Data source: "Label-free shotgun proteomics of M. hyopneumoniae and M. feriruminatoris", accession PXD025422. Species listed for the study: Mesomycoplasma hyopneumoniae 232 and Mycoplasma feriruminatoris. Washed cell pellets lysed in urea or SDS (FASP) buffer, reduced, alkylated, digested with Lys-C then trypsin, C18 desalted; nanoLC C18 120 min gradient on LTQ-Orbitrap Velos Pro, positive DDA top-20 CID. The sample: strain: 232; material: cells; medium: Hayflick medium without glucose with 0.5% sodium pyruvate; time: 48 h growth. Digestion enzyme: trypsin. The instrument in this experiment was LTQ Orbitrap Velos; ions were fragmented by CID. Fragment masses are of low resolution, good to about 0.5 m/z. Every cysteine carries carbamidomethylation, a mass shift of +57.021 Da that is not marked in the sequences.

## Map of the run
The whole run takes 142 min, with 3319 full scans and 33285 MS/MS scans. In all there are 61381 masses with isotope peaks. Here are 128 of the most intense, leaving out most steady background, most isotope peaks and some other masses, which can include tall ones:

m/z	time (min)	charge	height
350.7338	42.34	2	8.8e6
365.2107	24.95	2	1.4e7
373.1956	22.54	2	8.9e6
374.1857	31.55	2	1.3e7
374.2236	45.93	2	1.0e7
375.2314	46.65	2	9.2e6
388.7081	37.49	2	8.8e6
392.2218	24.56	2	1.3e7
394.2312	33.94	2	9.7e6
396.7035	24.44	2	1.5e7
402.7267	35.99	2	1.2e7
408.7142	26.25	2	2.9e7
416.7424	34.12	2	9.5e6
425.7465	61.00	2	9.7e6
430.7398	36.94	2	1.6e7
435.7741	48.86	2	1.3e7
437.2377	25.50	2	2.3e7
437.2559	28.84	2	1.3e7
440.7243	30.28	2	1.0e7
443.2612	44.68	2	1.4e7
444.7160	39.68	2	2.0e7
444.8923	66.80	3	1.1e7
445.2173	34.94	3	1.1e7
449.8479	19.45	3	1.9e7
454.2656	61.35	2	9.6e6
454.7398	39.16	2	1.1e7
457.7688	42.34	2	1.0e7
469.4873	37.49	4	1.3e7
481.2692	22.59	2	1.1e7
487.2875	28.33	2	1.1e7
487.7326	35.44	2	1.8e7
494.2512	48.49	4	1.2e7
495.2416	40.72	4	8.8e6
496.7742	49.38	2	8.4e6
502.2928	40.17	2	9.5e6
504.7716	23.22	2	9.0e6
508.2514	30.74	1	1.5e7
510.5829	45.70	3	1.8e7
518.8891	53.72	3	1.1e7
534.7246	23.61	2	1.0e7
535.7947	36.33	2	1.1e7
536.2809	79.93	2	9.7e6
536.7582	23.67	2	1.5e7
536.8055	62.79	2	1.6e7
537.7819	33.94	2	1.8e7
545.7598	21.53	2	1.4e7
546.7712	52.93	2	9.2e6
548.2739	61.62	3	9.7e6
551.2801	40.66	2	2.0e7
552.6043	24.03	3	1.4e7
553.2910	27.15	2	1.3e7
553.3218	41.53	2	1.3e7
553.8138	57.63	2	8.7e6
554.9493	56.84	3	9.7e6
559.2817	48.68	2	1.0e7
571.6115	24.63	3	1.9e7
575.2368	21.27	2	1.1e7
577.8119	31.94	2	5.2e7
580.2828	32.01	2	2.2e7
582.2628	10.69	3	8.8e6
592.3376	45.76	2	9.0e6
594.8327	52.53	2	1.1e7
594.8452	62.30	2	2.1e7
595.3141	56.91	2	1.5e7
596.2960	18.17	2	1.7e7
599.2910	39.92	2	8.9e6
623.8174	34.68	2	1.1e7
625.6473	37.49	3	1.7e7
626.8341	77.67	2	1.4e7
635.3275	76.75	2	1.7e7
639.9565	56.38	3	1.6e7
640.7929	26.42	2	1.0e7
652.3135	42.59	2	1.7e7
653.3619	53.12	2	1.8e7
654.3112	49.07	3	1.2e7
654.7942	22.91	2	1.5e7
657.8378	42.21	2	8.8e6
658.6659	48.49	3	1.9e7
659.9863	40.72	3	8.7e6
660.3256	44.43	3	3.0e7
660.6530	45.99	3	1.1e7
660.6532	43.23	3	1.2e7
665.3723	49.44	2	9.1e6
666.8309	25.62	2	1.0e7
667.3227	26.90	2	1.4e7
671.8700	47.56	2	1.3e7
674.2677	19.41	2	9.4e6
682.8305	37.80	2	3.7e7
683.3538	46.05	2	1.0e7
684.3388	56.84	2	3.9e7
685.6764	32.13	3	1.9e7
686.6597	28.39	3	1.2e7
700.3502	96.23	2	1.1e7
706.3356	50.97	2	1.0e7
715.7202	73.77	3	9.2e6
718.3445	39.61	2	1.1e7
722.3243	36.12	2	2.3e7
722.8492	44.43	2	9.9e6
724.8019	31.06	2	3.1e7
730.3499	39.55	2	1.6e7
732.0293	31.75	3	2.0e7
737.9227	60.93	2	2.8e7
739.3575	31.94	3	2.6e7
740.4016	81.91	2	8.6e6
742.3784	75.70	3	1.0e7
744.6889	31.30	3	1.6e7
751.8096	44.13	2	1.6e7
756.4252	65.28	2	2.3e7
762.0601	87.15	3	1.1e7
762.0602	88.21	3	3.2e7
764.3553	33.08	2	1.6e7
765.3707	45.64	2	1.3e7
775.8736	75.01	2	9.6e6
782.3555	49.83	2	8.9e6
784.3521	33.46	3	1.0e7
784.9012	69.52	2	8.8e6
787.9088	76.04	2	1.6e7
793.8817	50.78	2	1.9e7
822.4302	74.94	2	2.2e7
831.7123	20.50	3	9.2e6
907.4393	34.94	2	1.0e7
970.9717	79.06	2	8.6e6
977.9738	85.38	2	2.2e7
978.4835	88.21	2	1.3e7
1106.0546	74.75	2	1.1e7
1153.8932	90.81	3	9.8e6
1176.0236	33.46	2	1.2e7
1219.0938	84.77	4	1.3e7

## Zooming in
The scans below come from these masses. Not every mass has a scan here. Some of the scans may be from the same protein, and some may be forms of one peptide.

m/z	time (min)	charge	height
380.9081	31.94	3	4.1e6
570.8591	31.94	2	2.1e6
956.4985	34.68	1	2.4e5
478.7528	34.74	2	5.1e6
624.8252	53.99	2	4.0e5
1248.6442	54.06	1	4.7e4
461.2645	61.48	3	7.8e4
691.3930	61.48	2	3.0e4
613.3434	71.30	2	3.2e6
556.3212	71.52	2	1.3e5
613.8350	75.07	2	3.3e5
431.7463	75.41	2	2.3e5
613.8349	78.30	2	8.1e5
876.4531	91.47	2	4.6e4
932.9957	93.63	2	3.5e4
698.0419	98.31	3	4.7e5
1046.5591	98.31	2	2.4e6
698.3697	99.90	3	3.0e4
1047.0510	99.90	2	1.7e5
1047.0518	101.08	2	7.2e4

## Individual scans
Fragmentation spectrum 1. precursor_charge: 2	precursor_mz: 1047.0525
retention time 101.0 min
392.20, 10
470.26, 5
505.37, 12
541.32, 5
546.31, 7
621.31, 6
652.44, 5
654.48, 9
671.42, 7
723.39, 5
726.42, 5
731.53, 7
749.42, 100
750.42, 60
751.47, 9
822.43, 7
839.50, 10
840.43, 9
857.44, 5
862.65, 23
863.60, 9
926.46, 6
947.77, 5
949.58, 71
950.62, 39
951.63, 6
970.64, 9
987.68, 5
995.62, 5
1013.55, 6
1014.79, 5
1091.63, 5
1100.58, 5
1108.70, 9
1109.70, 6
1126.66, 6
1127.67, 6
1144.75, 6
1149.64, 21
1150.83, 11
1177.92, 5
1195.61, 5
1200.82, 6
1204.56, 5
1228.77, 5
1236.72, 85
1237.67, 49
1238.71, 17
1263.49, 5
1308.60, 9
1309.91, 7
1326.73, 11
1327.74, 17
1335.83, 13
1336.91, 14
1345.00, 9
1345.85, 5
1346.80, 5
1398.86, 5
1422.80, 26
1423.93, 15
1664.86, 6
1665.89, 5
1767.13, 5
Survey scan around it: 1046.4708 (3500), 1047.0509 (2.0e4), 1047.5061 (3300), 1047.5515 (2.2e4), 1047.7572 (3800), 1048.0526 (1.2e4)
Fragment matches:
y4	392.20
y5 +L	505.37
y6 +F	652.44
y7 +P	749.42
y8 +L	862.65
y9 +S	949.58
y11 +TV	1149.64
y12 +S	1236.72
y13 +V	1335.83
y14 +S	1422.80
y16 +NQ	1664.86
b6	671.42
b8 +SV	857.44
b11 +STV	1144.75
y7-H2O	731.53
b6-NH3	654.48
b8-H2O	839.50
b9-H2O	926.46
b11-H2O	1126.66
b11-NH3	1127.67
b13-H2O	1326.73
b13-NH3	1327.74
y7 isotope	750.42
y8 isotope	863.60
y9 isotope	950.62
y11 isotope	1150.83
y12 isotope	1237.67
y14 isotope	1423.93
y16 isotope	1665.89
Sequence: IN[Deamidated]LSNQSVSTVSLPFLGMGK, probability 0.55 or INLSN[Deamidated]QSVSTVSLPFLGMGK, probability 0.30 or INLSNQ[Deamidated]SVSTVSLPFLGMGK, probability 0.15
These differ only in where the modification sits.
Protein: Chaperone protein DnaK (dnaK, Q49539, Mesomycoplasma hyopneumoniae)

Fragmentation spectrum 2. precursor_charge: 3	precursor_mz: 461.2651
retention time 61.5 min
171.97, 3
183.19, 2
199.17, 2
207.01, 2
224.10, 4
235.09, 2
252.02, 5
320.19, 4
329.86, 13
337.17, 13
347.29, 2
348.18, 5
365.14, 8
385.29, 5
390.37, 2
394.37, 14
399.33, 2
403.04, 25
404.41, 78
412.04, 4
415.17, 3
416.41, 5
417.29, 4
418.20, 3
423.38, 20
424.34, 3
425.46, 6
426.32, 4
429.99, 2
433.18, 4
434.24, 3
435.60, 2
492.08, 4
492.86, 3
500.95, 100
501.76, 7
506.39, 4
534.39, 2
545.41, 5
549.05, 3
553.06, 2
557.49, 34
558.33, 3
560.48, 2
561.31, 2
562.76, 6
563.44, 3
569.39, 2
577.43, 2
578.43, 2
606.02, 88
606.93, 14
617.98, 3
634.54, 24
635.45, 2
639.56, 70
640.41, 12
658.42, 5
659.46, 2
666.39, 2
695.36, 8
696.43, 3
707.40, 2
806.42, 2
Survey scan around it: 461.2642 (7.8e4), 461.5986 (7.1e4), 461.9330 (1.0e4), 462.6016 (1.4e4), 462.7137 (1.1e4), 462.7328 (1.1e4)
Fragment matches:
y3 +LKR	416.41
y4 +E	545.41
y5 +L	658.42
y5 2+	329.86
y6 2+ +E	394.37
y8 2+ +NV	500.95
y9 2+ +I	557.49
y10 2+ +P	606.02
y10 3+	404.41
y11 2+ +G	634.54
y11 3+	423.38
b4-NH3	365.14
y5 isotope	659.46
Sequence: NGPINVELELKR, probability 0.99
Protein: Chaperone protein DnaK (dnaK, Q49539, Mesomycoplasma hyopneumoniae)

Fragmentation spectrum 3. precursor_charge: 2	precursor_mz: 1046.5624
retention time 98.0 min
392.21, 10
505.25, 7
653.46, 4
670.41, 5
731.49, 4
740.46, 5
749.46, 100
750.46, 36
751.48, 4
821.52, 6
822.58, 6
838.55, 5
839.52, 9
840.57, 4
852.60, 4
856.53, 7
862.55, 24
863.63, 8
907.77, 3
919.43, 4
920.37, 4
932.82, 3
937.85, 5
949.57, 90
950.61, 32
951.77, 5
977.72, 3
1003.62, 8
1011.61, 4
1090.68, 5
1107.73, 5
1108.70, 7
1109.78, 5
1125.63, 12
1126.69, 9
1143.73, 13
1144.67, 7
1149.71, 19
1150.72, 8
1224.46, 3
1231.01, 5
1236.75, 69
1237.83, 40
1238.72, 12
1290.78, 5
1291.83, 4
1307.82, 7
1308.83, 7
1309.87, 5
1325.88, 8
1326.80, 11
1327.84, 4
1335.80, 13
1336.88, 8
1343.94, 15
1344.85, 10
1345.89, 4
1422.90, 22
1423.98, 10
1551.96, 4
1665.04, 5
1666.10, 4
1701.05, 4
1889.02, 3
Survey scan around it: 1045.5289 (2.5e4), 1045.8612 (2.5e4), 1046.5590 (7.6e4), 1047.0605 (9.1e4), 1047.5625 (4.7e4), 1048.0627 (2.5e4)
Fragment matches:
y4	392.21
y5 +L	505.25
y7 +PF	749.46
y8 +L	862.55
y9 +S	949.57
y11 +TV	1149.71
y12 +S	1236.75
y13 +V	1335.80
y14 +S	1422.90
y16 +NQ	1665.04
b6	670.41
b8 +SV	856.53
b11 +STV	1143.73
b13 +SL	1343.94
b16 +PFL	1701.05
b18 +GM	1889.02
y7-H2O	731.49
b6-NH3	653.46
b7-NH3	740.46
b8-H2O	838.55
b8-NH3	839.52
b11-H2O	1125.63
b13-H2O	1325.88
b13-NH3	1326.80
y7 isotope	750.46
b8-NH3 isotope	840.57
y8 isotope	863.63
y9 isotope	950.61
b11-H2O isotope	1126.69
b11 isotope	1144.67
y11 isotope	1150.72
y12 isotope	1237.83
b13-NH3 isotope	1327.84
y13 isotope	1336.88
b13 isotope	1344.85
y14 isotope	1423.98
y16 isotope	1666.10
Sequence: INLSNQSVSTVSLPFLGMGK, probability 0.99
Protein: Chaperone protein DnaK (dnaK, Q49539, Mesomycoplasma hyopneumoniae)

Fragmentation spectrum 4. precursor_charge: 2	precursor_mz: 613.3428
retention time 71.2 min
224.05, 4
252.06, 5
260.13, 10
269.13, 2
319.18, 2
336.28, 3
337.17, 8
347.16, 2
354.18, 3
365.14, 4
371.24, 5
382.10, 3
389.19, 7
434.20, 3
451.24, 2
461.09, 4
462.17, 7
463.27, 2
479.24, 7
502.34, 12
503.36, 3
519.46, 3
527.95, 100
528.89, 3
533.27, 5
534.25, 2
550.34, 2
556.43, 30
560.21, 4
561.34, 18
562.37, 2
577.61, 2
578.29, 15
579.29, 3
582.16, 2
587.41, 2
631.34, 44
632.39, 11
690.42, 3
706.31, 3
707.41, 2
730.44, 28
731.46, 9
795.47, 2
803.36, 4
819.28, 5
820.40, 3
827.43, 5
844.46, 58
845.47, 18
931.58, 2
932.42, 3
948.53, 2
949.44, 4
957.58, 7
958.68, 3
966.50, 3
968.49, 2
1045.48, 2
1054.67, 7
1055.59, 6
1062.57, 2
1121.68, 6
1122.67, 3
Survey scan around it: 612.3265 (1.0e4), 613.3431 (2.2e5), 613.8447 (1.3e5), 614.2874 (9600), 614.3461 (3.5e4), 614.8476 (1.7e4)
Against scan 2, the neutral mass is about 156.10 Da lighter. Moved by the same mass, divided by the ion's charge: scan 2's y3 to 260.13 (y2 here), y4 to 389.19 (y3 here), y5 to 502.34 (y4 here), y10 2+ to 527.95 (y9 2+ here), y11 2+ to 556.43 (y10 2+ here).
Fragment matches:
y2 +LK	260.13
y3 +E	389.19
y4 +L	502.34
y5 +E	631.34
y6 +V	730.44
y7 +N	844.46
y8 +I	957.58
y9 +P	1054.67
y9 2+	527.95
y10 2+ +G	556.43
b3 +NGP	269.13
b4 +I	382.10
b9	966.50
y3-H2O	371.24
y7-NH3	827.43
b3-NH3	252.06
b4-NH3	365.14
b6-NH3	578.29
b7-H2O	706.31
b9-H2O	948.53
b9-NH3	949.44
b10-NH3	1062.57
a4	354.18
y4 isotope	503.36
b6-NH3 isotope	579.29
y5 isotope	632.39
y6 isotope	731.46
y7 isotope	845.47
y8 isotope	958.68
y9 isotope	1055.59
Sequence: NGPINVELELK, probability 0.99
Protein: Chaperone protein DnaK (dnaK, Q49539, Mesomycoplasma hyopneumoniae)

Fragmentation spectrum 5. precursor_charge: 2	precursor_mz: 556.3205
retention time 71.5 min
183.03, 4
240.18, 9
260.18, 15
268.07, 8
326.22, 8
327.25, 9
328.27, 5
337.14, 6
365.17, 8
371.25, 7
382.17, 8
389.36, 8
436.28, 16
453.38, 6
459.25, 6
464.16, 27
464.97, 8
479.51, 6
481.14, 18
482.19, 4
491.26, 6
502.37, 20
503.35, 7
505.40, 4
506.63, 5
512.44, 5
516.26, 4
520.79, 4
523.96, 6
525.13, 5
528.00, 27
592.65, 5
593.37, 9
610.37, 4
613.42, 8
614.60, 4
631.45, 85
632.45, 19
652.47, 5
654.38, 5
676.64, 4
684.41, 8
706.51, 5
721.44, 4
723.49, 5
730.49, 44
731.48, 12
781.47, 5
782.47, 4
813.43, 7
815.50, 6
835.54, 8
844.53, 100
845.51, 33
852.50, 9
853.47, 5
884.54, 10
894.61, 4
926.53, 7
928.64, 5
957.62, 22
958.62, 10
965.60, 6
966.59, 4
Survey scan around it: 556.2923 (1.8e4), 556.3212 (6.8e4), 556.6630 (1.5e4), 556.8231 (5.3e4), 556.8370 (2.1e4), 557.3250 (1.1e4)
Relative to scan 4, the neutral mass is about 114.04 Da lighter. Recurring here: that scan's y2, y3, y4, y5, y6, y7, y8 and y9 2+. Shifted by that mass: scan 4's b9 to 852.50 (b8 here).
Fragment matches:
y2 +LK	260.18
y3 +E	389.36
y4 +L	502.37
y5 +E	631.45
y6 +V	730.49
y7 +N	844.53
y8 +I	957.62
y9 2+ +P	528.00
b4	382.17
b6 +VE	610.37
b7 +L	723.49
b8 +E	852.50
b9 +L	965.60
y3-H2O	371.25
y5-H2O	613.42
b4-NH3	365.17
b6-NH3	593.37
b7-NH3	706.51
b8-NH3	835.54
a3	240.18
a5	453.38
y4 isotope	503.35
y5-H2O isotope	614.60
y5 isotope	632.45
y6 isotope	731.48
y7 isotope	845.51
b8 isotope	853.47
y8 isotope	958.62
b9 isotope	966.59
Sequence: GPINVELELK, probability 0.99
Protein: Chaperone protein DnaK (dnaK, Q49539, Mesomycoplasma hyopneumoniae)

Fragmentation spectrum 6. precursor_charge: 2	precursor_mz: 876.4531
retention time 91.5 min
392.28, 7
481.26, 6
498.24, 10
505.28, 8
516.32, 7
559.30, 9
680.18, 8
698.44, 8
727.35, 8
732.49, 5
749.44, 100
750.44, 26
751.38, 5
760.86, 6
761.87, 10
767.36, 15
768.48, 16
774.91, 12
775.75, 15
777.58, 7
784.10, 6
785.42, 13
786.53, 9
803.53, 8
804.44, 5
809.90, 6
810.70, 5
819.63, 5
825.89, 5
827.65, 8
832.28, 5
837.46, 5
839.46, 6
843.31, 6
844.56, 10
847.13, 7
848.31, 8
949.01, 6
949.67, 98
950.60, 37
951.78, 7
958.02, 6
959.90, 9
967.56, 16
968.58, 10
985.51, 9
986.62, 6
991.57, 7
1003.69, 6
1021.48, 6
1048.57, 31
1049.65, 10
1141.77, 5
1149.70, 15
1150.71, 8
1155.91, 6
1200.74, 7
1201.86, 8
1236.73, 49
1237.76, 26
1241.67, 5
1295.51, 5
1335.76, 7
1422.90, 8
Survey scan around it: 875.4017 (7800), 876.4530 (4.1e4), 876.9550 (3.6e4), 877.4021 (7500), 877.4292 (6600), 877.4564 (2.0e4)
Against scan 3, this peptide measures about 340.22 Da lighter. Recurring here: scan 3's y4, y5, y7, y9, y11, y12, y13 and y14. Shifted by that mass: that scan's b8 to 516.32 (b5 here), b11 to 803.53 (b8 here), b13 to 1003.69 (b10 here).
Fragment matches:
y4	392.28
y5 +L	505.28
y7 +PF	749.44
y9 +SL	949.67
y10 +V	1048.57
y11 +T	1149.70
y12 +S	1236.73
y13 +V	1335.76
y14 +S	1422.90
b5	516.32
b8 +STV	803.53
b10 +SL	1003.69
y7-NH3	732.49
y8-H2O	844.56
b5-H2O	498.24
b8-H2O	785.42
b10-H2O	985.51
y7 isotope	750.44
b8 isotope	804.44
y9 isotope	950.60
y10 isotope	1049.65
y11 isotope	1150.71
y12 isotope	1237.76
Sequence: SNQSVSTVSLPFLGMGK, probability 0.99
Protein: Chaperone protein DnaK (dnaK, Q49539, Mesomycoplasma hyopneumoniae)

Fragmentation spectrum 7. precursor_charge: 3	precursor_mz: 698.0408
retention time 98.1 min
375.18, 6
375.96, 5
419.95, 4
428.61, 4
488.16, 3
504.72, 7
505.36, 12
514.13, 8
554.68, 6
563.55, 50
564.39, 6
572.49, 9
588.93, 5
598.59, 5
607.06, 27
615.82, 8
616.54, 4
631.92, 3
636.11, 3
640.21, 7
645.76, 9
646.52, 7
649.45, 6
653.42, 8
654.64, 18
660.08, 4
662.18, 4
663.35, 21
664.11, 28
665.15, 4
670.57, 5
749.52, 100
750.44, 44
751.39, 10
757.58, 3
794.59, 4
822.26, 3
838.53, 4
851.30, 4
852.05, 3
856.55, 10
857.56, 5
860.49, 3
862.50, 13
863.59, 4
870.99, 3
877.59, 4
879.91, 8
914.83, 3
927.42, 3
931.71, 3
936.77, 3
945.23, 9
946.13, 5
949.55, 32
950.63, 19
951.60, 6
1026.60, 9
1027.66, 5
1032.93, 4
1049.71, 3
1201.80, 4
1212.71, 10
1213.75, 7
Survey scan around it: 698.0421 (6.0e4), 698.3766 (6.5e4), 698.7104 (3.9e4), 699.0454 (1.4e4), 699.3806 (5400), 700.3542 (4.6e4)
Same neutral mass as scan 3, in a different charge state and at about the same time. The peaks in common include scan 3's b8, y5, y7, y8 and y9.
Fragment matches:
y5	505.36
y7 +PF	749.52
y8 +L	862.50
y9 +S	949.55
b7	757.58
b8 +V	856.55
b11 2+ +STV	572.49
b15 2+	794.59
b17 2+ +LG	879.91
b18 2+ +M	945.23
b6-NH3	653.42
b8-H2O	838.53
b10-H2O	1026.60
b11-H2O 2+	563.55
b12-H2O	1212.71
b12-H2O 2+	607.06
b13-H2O 2+	663.35
y7 isotope	750.44
b8 isotope	857.56
y8 isotope	863.59
y9 isotope	950.63
b10-H2O isotope	1027.66
b12-H2O isotope	1213.75
Sequence: INLSNQSVSTVSLPFLGMGK, probability 0.90
Protein: Chaperone protein DnaK (dnaK, Q49539, Mesomycoplasma hyopneumoniae)

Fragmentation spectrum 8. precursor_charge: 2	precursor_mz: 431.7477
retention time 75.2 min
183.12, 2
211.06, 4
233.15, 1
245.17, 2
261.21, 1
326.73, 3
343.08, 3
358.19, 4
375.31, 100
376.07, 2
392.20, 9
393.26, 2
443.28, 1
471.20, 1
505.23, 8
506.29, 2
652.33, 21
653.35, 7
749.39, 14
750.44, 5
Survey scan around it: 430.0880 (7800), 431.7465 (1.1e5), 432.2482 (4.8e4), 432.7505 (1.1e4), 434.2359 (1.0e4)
Compared with scan 6, the neutral mass is about 889.41 Da lighter. Shared peaks include scan 6's y4, y5 and y7.
Fragment matches:
y4	392.20
y5 +L	505.23
y6 +F	652.33
y6 2+	326.73
y7 +P	749.39
y7 2+	375.31
b2 +LP	211.06
b3 +F	358.19
b4 +L	471.20
a2	183.12
y4 isotope	393.26
y5 isotope	506.29
y6 isotope	653.35
y7 isotope	750.44
Sequence: LPFLGMGK, probability 0.99
Protein: Chaperone protein DnaK (dnaK, Q49539, Mesomycoplasma hyopneumoniae)

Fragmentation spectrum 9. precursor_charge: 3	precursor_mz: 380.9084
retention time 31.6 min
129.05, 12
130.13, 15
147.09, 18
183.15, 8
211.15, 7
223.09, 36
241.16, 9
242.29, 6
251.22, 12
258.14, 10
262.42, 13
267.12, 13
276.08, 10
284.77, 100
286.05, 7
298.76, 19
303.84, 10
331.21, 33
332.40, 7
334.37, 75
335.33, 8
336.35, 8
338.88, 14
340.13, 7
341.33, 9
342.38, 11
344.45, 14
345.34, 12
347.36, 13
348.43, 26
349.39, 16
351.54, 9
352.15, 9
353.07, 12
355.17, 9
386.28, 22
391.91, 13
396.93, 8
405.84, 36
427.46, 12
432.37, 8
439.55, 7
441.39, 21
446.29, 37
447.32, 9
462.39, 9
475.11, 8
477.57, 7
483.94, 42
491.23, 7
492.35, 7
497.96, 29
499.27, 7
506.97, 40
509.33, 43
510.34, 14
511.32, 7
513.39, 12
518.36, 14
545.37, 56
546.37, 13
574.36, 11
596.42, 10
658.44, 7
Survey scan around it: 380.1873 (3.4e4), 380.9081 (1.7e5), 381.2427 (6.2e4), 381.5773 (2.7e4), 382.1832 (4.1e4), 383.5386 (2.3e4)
Fragment matches:
y1 +K	147.09
y3 +AL	331.21
y4 +D	446.29
y5 +V	545.37
y6 +I	658.44
b2 +TR	258.14
b3 +K	386.28
b5 +PI	596.42
b5 2+	298.76
b6 2+ +V	348.43
b7 2+ +D	405.84
b8 2+ +A	441.39
b9 2+ +L	497.96
b2-NH3	241.16
b7-H2O 2+	396.93
b8-H2O 2+	432.37
y4 isotope	447.32
y5 isotope	546.37
Sequence: TRKPIVDALK, probability 0.99
Protein: Chaperone protein DnaK (dnaK, Q49539, Mesomycoplasma hyopneumoniae)

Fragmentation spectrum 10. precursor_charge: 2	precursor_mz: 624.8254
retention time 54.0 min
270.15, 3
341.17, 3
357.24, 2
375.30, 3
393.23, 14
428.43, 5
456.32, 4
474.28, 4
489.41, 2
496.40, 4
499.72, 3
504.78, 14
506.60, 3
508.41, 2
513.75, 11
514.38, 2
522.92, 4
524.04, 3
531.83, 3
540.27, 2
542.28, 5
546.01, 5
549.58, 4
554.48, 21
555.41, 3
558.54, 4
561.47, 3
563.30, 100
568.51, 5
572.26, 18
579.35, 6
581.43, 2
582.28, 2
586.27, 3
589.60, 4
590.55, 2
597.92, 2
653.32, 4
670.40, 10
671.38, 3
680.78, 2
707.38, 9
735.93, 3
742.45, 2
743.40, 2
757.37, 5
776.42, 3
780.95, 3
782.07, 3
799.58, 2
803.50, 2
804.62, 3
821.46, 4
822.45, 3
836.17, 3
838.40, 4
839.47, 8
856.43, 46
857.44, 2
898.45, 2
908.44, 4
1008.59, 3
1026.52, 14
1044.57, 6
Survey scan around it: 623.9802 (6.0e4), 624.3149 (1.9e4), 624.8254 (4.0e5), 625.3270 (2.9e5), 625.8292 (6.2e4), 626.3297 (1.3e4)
Relative to scan 3, the neutral mass is about 843.47 Da lighter. Recurring here: scan 3's b6 and b8. Shifted by that mass: scan 3's y12 to 393.23 (y4 here), y14 to 579.35 (y6 here), y16 to 821.46 (y8 here).
Fragment matches:
y4	393.23
y6 +SV	579.35
y7 +Q	707.38
y8 +N	821.46
y9 +S	908.44
b3 +INL	341.17
b4 +S	428.43
b5 +N	542.28
b6 +Q	670.40
b7 +S	757.37
b8 +V	856.43
b10 +ST	1044.57
y4-H2O	375.30
y5-H2O	474.28
y8-H2O	803.50
b6-NH3	653.32
b8-H2O	838.40
b8-NH3	839.47
b10-H2O	1026.52
a5	514.38
b6 isotope	671.38
b8 isotope	857.44
Sequence: INLSNQSVSTVS, probability 0.99
Protein: Chaperone protein DnaK (dnaK, Q49539, Mesomycoplasma hyopneumoniae)

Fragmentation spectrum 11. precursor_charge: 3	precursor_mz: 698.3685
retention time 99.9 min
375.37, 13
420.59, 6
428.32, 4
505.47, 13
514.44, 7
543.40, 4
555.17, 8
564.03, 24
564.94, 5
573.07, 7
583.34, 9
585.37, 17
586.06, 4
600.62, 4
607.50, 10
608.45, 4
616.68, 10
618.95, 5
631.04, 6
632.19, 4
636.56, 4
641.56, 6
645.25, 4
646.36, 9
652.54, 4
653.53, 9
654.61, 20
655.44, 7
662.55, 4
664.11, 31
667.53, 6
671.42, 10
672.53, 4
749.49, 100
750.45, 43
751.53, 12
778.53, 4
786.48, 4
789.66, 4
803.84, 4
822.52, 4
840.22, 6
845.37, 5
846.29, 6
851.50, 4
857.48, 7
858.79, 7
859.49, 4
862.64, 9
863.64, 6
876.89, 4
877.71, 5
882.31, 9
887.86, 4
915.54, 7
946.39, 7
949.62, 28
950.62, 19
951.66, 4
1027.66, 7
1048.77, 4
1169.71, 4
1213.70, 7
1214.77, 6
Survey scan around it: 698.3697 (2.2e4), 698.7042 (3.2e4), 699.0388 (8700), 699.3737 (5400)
Relative to scan 3, the neutral mass is about 0.97 Da heavier. Recurring here: that scan's y5, y7, y8 and y9.
Fragment matches:
y5	505.47
y6 +F	652.54
y7 +P	749.49
y7 2+	375.37
y8 +L	862.64
y9 +S	949.62
y10 +V	1048.77
y12 2+ +ST	618.95
b4	428.32
b5 +N[Deamidated]	543.40
b6 +Q	671.42
b8 +SV	857.48
b12 2+	616.68
b16 2+	851.50
b11-H2O 2+	564.03
b12-H2O	1213.70
b12-H2O 2+	607.50
b13-H2O 2+	664.11
b6 isotope	672.53
y7 isotope	750.45
y8 isotope	863.64
y9 isotope	950.62
b12-H2O isotope	1214.77
Sequence: INLSN[Deamidated]QSVSTVSLPFLGMGK, probability 0.70 or IN[Deamidated]LSNQSVSTVSLPFLGMGK, probability 0.15 or INLSNQ[Deamidated]SVSTVSLPFLGMGK, probability 0.10
These differ only in where the modification sits.
Protein: Chaperone protein DnaK (dnaK, Q49539, Mesomycoplasma hyopneumoniae)

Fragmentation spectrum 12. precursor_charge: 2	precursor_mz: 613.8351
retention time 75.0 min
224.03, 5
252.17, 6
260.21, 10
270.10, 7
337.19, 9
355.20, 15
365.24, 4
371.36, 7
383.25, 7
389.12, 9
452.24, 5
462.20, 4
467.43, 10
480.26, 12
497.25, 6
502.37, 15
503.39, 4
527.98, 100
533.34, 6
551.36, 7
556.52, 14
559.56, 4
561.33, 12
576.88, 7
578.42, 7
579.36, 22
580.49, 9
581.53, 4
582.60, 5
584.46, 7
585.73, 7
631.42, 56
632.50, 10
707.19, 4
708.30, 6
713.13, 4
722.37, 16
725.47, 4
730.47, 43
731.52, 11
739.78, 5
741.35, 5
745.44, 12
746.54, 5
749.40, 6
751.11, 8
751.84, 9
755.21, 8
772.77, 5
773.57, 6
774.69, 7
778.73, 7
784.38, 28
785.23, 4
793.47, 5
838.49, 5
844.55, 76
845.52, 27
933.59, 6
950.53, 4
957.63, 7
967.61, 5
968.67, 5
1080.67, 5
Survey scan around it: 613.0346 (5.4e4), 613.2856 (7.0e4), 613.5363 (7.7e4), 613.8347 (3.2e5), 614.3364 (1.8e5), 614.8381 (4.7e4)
Compared with scan 4, the neutral mass is about 0.98 Da heavier. Shared peaks include that scan's y2, y4, y5, y6, y7, y8, y9 2+ and y10 2+.
Fragment matches:
y2 +LK	260.21
y4 +LE	502.37
y5 +E	631.42
y6 +V	730.47
y7 +N	844.55
y8 +I	957.63
y9 2+ +P	527.98
y10 2+ +G	556.52
b3 +N[Deamidated]GP	270.10
b4 +I	383.25
b5 +N	497.25
b7 +VE	725.47
b8 +L	838.49
b9 +E	967.61
b10 +L	1080.67
y3-H2O	371.36
b3-H2O	252.17
b4-H2O	365.24
b5-NH3	480.26
b6-H2O	578.42
b6-NH3	579.36
b7-NH3	708.30
b9-NH3	950.53
a4	355.20
y4 isotope	503.39
b6-NH3 isotope	580.49
y5 isotope	632.50
y6 isotope	731.52
y7 isotope	845.52
Sequence: N[Deamidated]GPINVELELK, probability 0.98
Protein: Chaperone protein DnaK (dnaK, Q49539, Mesomycoplasma hyopneumoniae)

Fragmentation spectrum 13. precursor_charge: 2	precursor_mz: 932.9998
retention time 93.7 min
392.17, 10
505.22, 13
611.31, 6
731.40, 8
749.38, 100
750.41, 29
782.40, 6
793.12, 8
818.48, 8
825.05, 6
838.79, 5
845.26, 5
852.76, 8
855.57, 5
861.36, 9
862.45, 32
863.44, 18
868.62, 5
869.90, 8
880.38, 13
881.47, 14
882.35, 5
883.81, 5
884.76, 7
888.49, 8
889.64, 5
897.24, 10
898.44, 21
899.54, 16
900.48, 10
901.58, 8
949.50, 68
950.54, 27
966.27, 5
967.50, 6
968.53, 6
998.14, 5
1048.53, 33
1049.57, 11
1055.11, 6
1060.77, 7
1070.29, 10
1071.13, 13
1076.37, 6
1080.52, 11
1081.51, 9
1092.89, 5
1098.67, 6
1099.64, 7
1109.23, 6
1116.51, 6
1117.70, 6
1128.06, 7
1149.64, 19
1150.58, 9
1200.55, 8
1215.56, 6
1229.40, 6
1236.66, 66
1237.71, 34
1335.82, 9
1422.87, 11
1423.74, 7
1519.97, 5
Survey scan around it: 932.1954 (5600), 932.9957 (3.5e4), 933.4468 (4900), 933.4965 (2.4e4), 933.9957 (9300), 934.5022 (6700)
Against scan 6, this peptide measures about 113.09 Da heavier. The peaks in common include scan 6's y5, y7, y9, y10, y11, y12, y13 and y14. Moved by the same mass: scan 6's b10 to 1116.51 (b11 here).
Fragment matches:
y4	392.17
y5 +L	505.22
y7 +PF	749.38
y8 +L	862.45
y9 +S	949.50
y10 +V	1048.53
y11 +T	1149.64
y12 +S	1236.66
y13 +V	1335.82
y14 +S	1422.87
b11	1116.51
y7-H2O	731.40
b6-H2O	611.31
b9-H2O	898.44
b11-H2O	1098.67
b11-NH3	1099.64
a9	888.49
y7 isotope	750.41
y8 isotope	863.44
y9 isotope	950.54
y10 isotope	1049.57
y11 isotope	1150.58
y12 isotope	1237.71
y14 isotope	1423.74
Sequence: LSNQSVSTVSLPFLGMGK, probability 0.99
Protein: Chaperone protein DnaK (dnaK, Q49539, Mesomycoplasma hyopneumoniae)

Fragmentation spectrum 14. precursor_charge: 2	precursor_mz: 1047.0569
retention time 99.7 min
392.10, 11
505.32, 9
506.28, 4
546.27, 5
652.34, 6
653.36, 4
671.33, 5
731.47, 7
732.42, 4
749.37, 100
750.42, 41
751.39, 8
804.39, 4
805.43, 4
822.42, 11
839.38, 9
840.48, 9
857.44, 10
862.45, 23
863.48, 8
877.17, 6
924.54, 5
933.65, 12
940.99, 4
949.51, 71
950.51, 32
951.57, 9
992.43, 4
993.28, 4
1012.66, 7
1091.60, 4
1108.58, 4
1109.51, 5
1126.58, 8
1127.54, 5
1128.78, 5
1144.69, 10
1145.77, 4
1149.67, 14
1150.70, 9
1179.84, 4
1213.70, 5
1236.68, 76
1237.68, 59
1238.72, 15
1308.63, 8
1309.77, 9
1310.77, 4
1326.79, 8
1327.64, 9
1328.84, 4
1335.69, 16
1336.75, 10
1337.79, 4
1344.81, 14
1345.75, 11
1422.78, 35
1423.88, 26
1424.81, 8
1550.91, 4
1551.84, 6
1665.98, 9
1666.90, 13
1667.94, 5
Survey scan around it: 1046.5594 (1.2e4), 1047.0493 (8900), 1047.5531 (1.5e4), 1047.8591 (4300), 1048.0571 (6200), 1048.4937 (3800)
Relative to scan 3, the neutral mass is about 0.99 Da heavier. Recurring here: that scan's y5, y7, y8, y9, y11, y12, y13 and y14.
Fragment matches:
y4	392.10
y5 +L	505.32
y6 +F	652.34
y7 +P	749.37
y8 +L	862.45
y9 +S	949.51
y11 +TV	1149.67
y12 +S	1236.68
y13 +V	1335.69
y14 +S	1422.78
y15 +Q	1550.91
y16 +N[Deamidated]	1665.98
y17 2+ +S	877.17
y18 2+ +L	933.65
b6	671.33
b8 +SV	857.44
b11 +STV	1144.69
b13 +SL	1344.81
y7-H2O	731.47
y18-H2O 2+	924.54
b8-H2O	839.38
b11-H2O	1126.58
b12-H2O	1213.70
b13-H2O	1326.79
b13-NH3	1327.64
y5 isotope	506.28
y7 isotope	750.42
y8 isotope	863.48
y9 isotope	950.51
b11 isotope	1145.77
y11 isotope	1150.70
y12 isotope	1237.68
b13-NH3 isotope	1328.84
y13 isotope	1336.75
b13 isotope	1345.75
y14 isotope	1423.88
Sequence: INLSN[Deamidated]QSVSTVSLPFLGMGK, probability 0.60 or INLSNQ[Deamidated]SVSTVSLPFLGMGK, probability 0.35
These differ only in where the modification sits.
Protein: Chaperone protein DnaK (dnaK, Q49539, Mesomycoplasma hyopneumoniae)

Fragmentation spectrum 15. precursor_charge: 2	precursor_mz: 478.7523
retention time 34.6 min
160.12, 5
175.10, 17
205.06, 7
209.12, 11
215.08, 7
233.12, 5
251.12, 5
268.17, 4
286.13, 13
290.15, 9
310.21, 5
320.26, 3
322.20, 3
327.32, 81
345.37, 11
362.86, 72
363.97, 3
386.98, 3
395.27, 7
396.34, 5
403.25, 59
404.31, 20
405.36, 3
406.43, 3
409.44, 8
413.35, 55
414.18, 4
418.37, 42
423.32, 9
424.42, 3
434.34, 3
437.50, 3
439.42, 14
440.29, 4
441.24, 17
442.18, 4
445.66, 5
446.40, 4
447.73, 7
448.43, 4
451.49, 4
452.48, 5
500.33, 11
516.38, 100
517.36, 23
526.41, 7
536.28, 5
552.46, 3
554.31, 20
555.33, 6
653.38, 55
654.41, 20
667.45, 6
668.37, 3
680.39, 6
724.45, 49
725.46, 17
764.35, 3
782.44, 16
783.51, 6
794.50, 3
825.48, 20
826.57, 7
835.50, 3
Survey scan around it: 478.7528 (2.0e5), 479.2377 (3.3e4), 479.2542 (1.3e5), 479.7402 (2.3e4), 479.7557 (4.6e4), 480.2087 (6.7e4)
Fragment matches:
y1 +R	175.10
y2 +D	290.15
y3 +I	403.25
y4 +L	516.38
y5 +H	653.38
y5 2+	327.32
y6 +A	724.45
y6 2+	362.86
y7 +T	825.48
y7 2+	413.35
b2 +MT	233.12
b4 +AH	441.24
b5 +L	554.31
b6 +I	667.45
b7 +D	782.44
b2-H2O	215.08
b3-H2O	286.13
b5-H2O	536.28
b7-H2O	764.35
a2	205.06
y3 isotope	404.31
b4 isotope	442.18
y4 isotope	517.36
b5 isotope	555.33
y5 isotope	654.41
b6 isotope	668.37
y6 isotope	725.46
b7 isotope	783.51
y7 isotope	826.57
Sequence: MTAHLIDR, probability 0.99
Protein: Chaperone protein DnaK (dnaK, Q49539, Mesomycoplasma hyopneumoniae)

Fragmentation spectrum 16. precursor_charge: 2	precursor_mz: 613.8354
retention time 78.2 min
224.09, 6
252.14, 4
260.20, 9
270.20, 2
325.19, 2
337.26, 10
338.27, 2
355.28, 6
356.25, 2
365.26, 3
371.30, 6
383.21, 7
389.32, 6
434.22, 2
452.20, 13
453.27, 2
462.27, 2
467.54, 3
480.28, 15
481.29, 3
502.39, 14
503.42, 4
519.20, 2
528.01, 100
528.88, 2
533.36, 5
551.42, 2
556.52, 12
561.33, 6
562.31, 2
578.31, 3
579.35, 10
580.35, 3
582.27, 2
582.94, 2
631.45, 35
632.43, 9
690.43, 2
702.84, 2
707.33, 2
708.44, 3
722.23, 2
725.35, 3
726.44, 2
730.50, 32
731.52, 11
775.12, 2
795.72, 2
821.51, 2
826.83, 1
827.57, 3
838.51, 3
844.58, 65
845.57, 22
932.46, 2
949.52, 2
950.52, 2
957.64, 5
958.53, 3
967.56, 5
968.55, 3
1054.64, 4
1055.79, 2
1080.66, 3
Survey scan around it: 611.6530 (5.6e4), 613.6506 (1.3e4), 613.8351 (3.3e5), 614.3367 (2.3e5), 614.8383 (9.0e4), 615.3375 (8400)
The same precursor as scan 12, but 3 min later. Shared peaks include scan 12's y2, y4, y5, y6, y7, y8, y9 2+ and y10 2+.
Fragment matches:
y2 +LK	260.20
y3 +E	389.32
y4 +L	502.39
y5 +E	631.45
y6 +V	730.50
y7 +N	844.58
y8 +I	957.64
y9 +P	1054.64
y9 2+	528.01
y10 2+ +G	556.52
b3 +N[Deamidated]GP	270.20
b4 +I	383.21
b7 +NVE	725.35
b8 +L	838.51
b9 +E	967.56
b10 +L	1080.66
y3-H2O	371.30
y7-NH3	827.57
b3-H2O	252.14
b4-H2O	365.26
b5-NH3	480.28
b6-H2O	578.31
b6-NH3	579.35
b7-H2O	707.33
b7-NH3	708.44
b8-NH3	821.51
b9-H2O	949.52
b9-NH3	950.52
a4	355.28
b5-NH3 isotope	481.29
y4 isotope	503.42
b6-NH3 isotope	580.35
y5 isotope	632.43
y6 isotope	731.52
y7 isotope	845.57
y8 isotope	958.53
b9 isotope	968.55
y9 isotope	1055.79
Sequence: N[Deamidated]GPINVELELK, probability 0.98
Protein: Chaperone protein DnaK (dnaK, Q49539, Mesomycoplasma hyopneumoniae)

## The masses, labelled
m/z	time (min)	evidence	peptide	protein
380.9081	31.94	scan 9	TRKPIVDALK	dnaK
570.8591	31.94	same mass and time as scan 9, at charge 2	TRKPIVDALK	dnaK
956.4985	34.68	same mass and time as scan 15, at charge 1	MTAHLIDR	dnaK
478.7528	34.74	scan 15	MTAHLIDR	dnaK
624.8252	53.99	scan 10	INLSNQSVSTVS	dnaK
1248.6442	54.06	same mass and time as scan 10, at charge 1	INLSNQSVSTVS	dnaK
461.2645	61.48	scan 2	NGPINVELELKR	dnaK
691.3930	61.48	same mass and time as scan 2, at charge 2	NGPINVELELKR	dnaK
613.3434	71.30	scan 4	NGPINVELELK	dnaK
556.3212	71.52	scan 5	GPINVELELK	dnaK
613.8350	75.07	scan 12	N[Deamidated]GPINVELELK	dnaK
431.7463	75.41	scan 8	LPFLGMGK	dnaK
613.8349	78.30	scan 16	N[Deamidated]GPINVELELK	dnaK
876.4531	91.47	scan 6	SNQSVSTVSLPFLGMGK	dnaK
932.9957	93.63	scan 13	LSNQSVSTVSLPFLGMGK	dnaK
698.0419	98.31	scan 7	INLSNQSVSTVSLPFLGMGK	dnaK
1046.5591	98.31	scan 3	INLSNQSVSTVSLPFLGMGK	dnaK
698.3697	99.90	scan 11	INLSN[Deamidated]QSVSTVSLPFLGMGK (site uncertain)	dnaK
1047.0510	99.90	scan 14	INLSN[Deamidated]QSVSTVSLPFLGMGK (site uncertain)	dnaK
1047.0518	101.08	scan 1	IN[Deamidated]LSNQSVSTVSLPFLGMGK (site uncertain)	dnaK

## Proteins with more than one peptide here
- Scans 1, 2, 3, 4, 5, 6, 7, 8, 9, 10, 11, 12, 13, 14, 15 and 16: 10 peptides of Chaperone protein DnaK (dnaK, Q49539, Mesomycoplasma hyopneumoniae). These scans cover residues 243-274 and 280-297 of its 600 residues.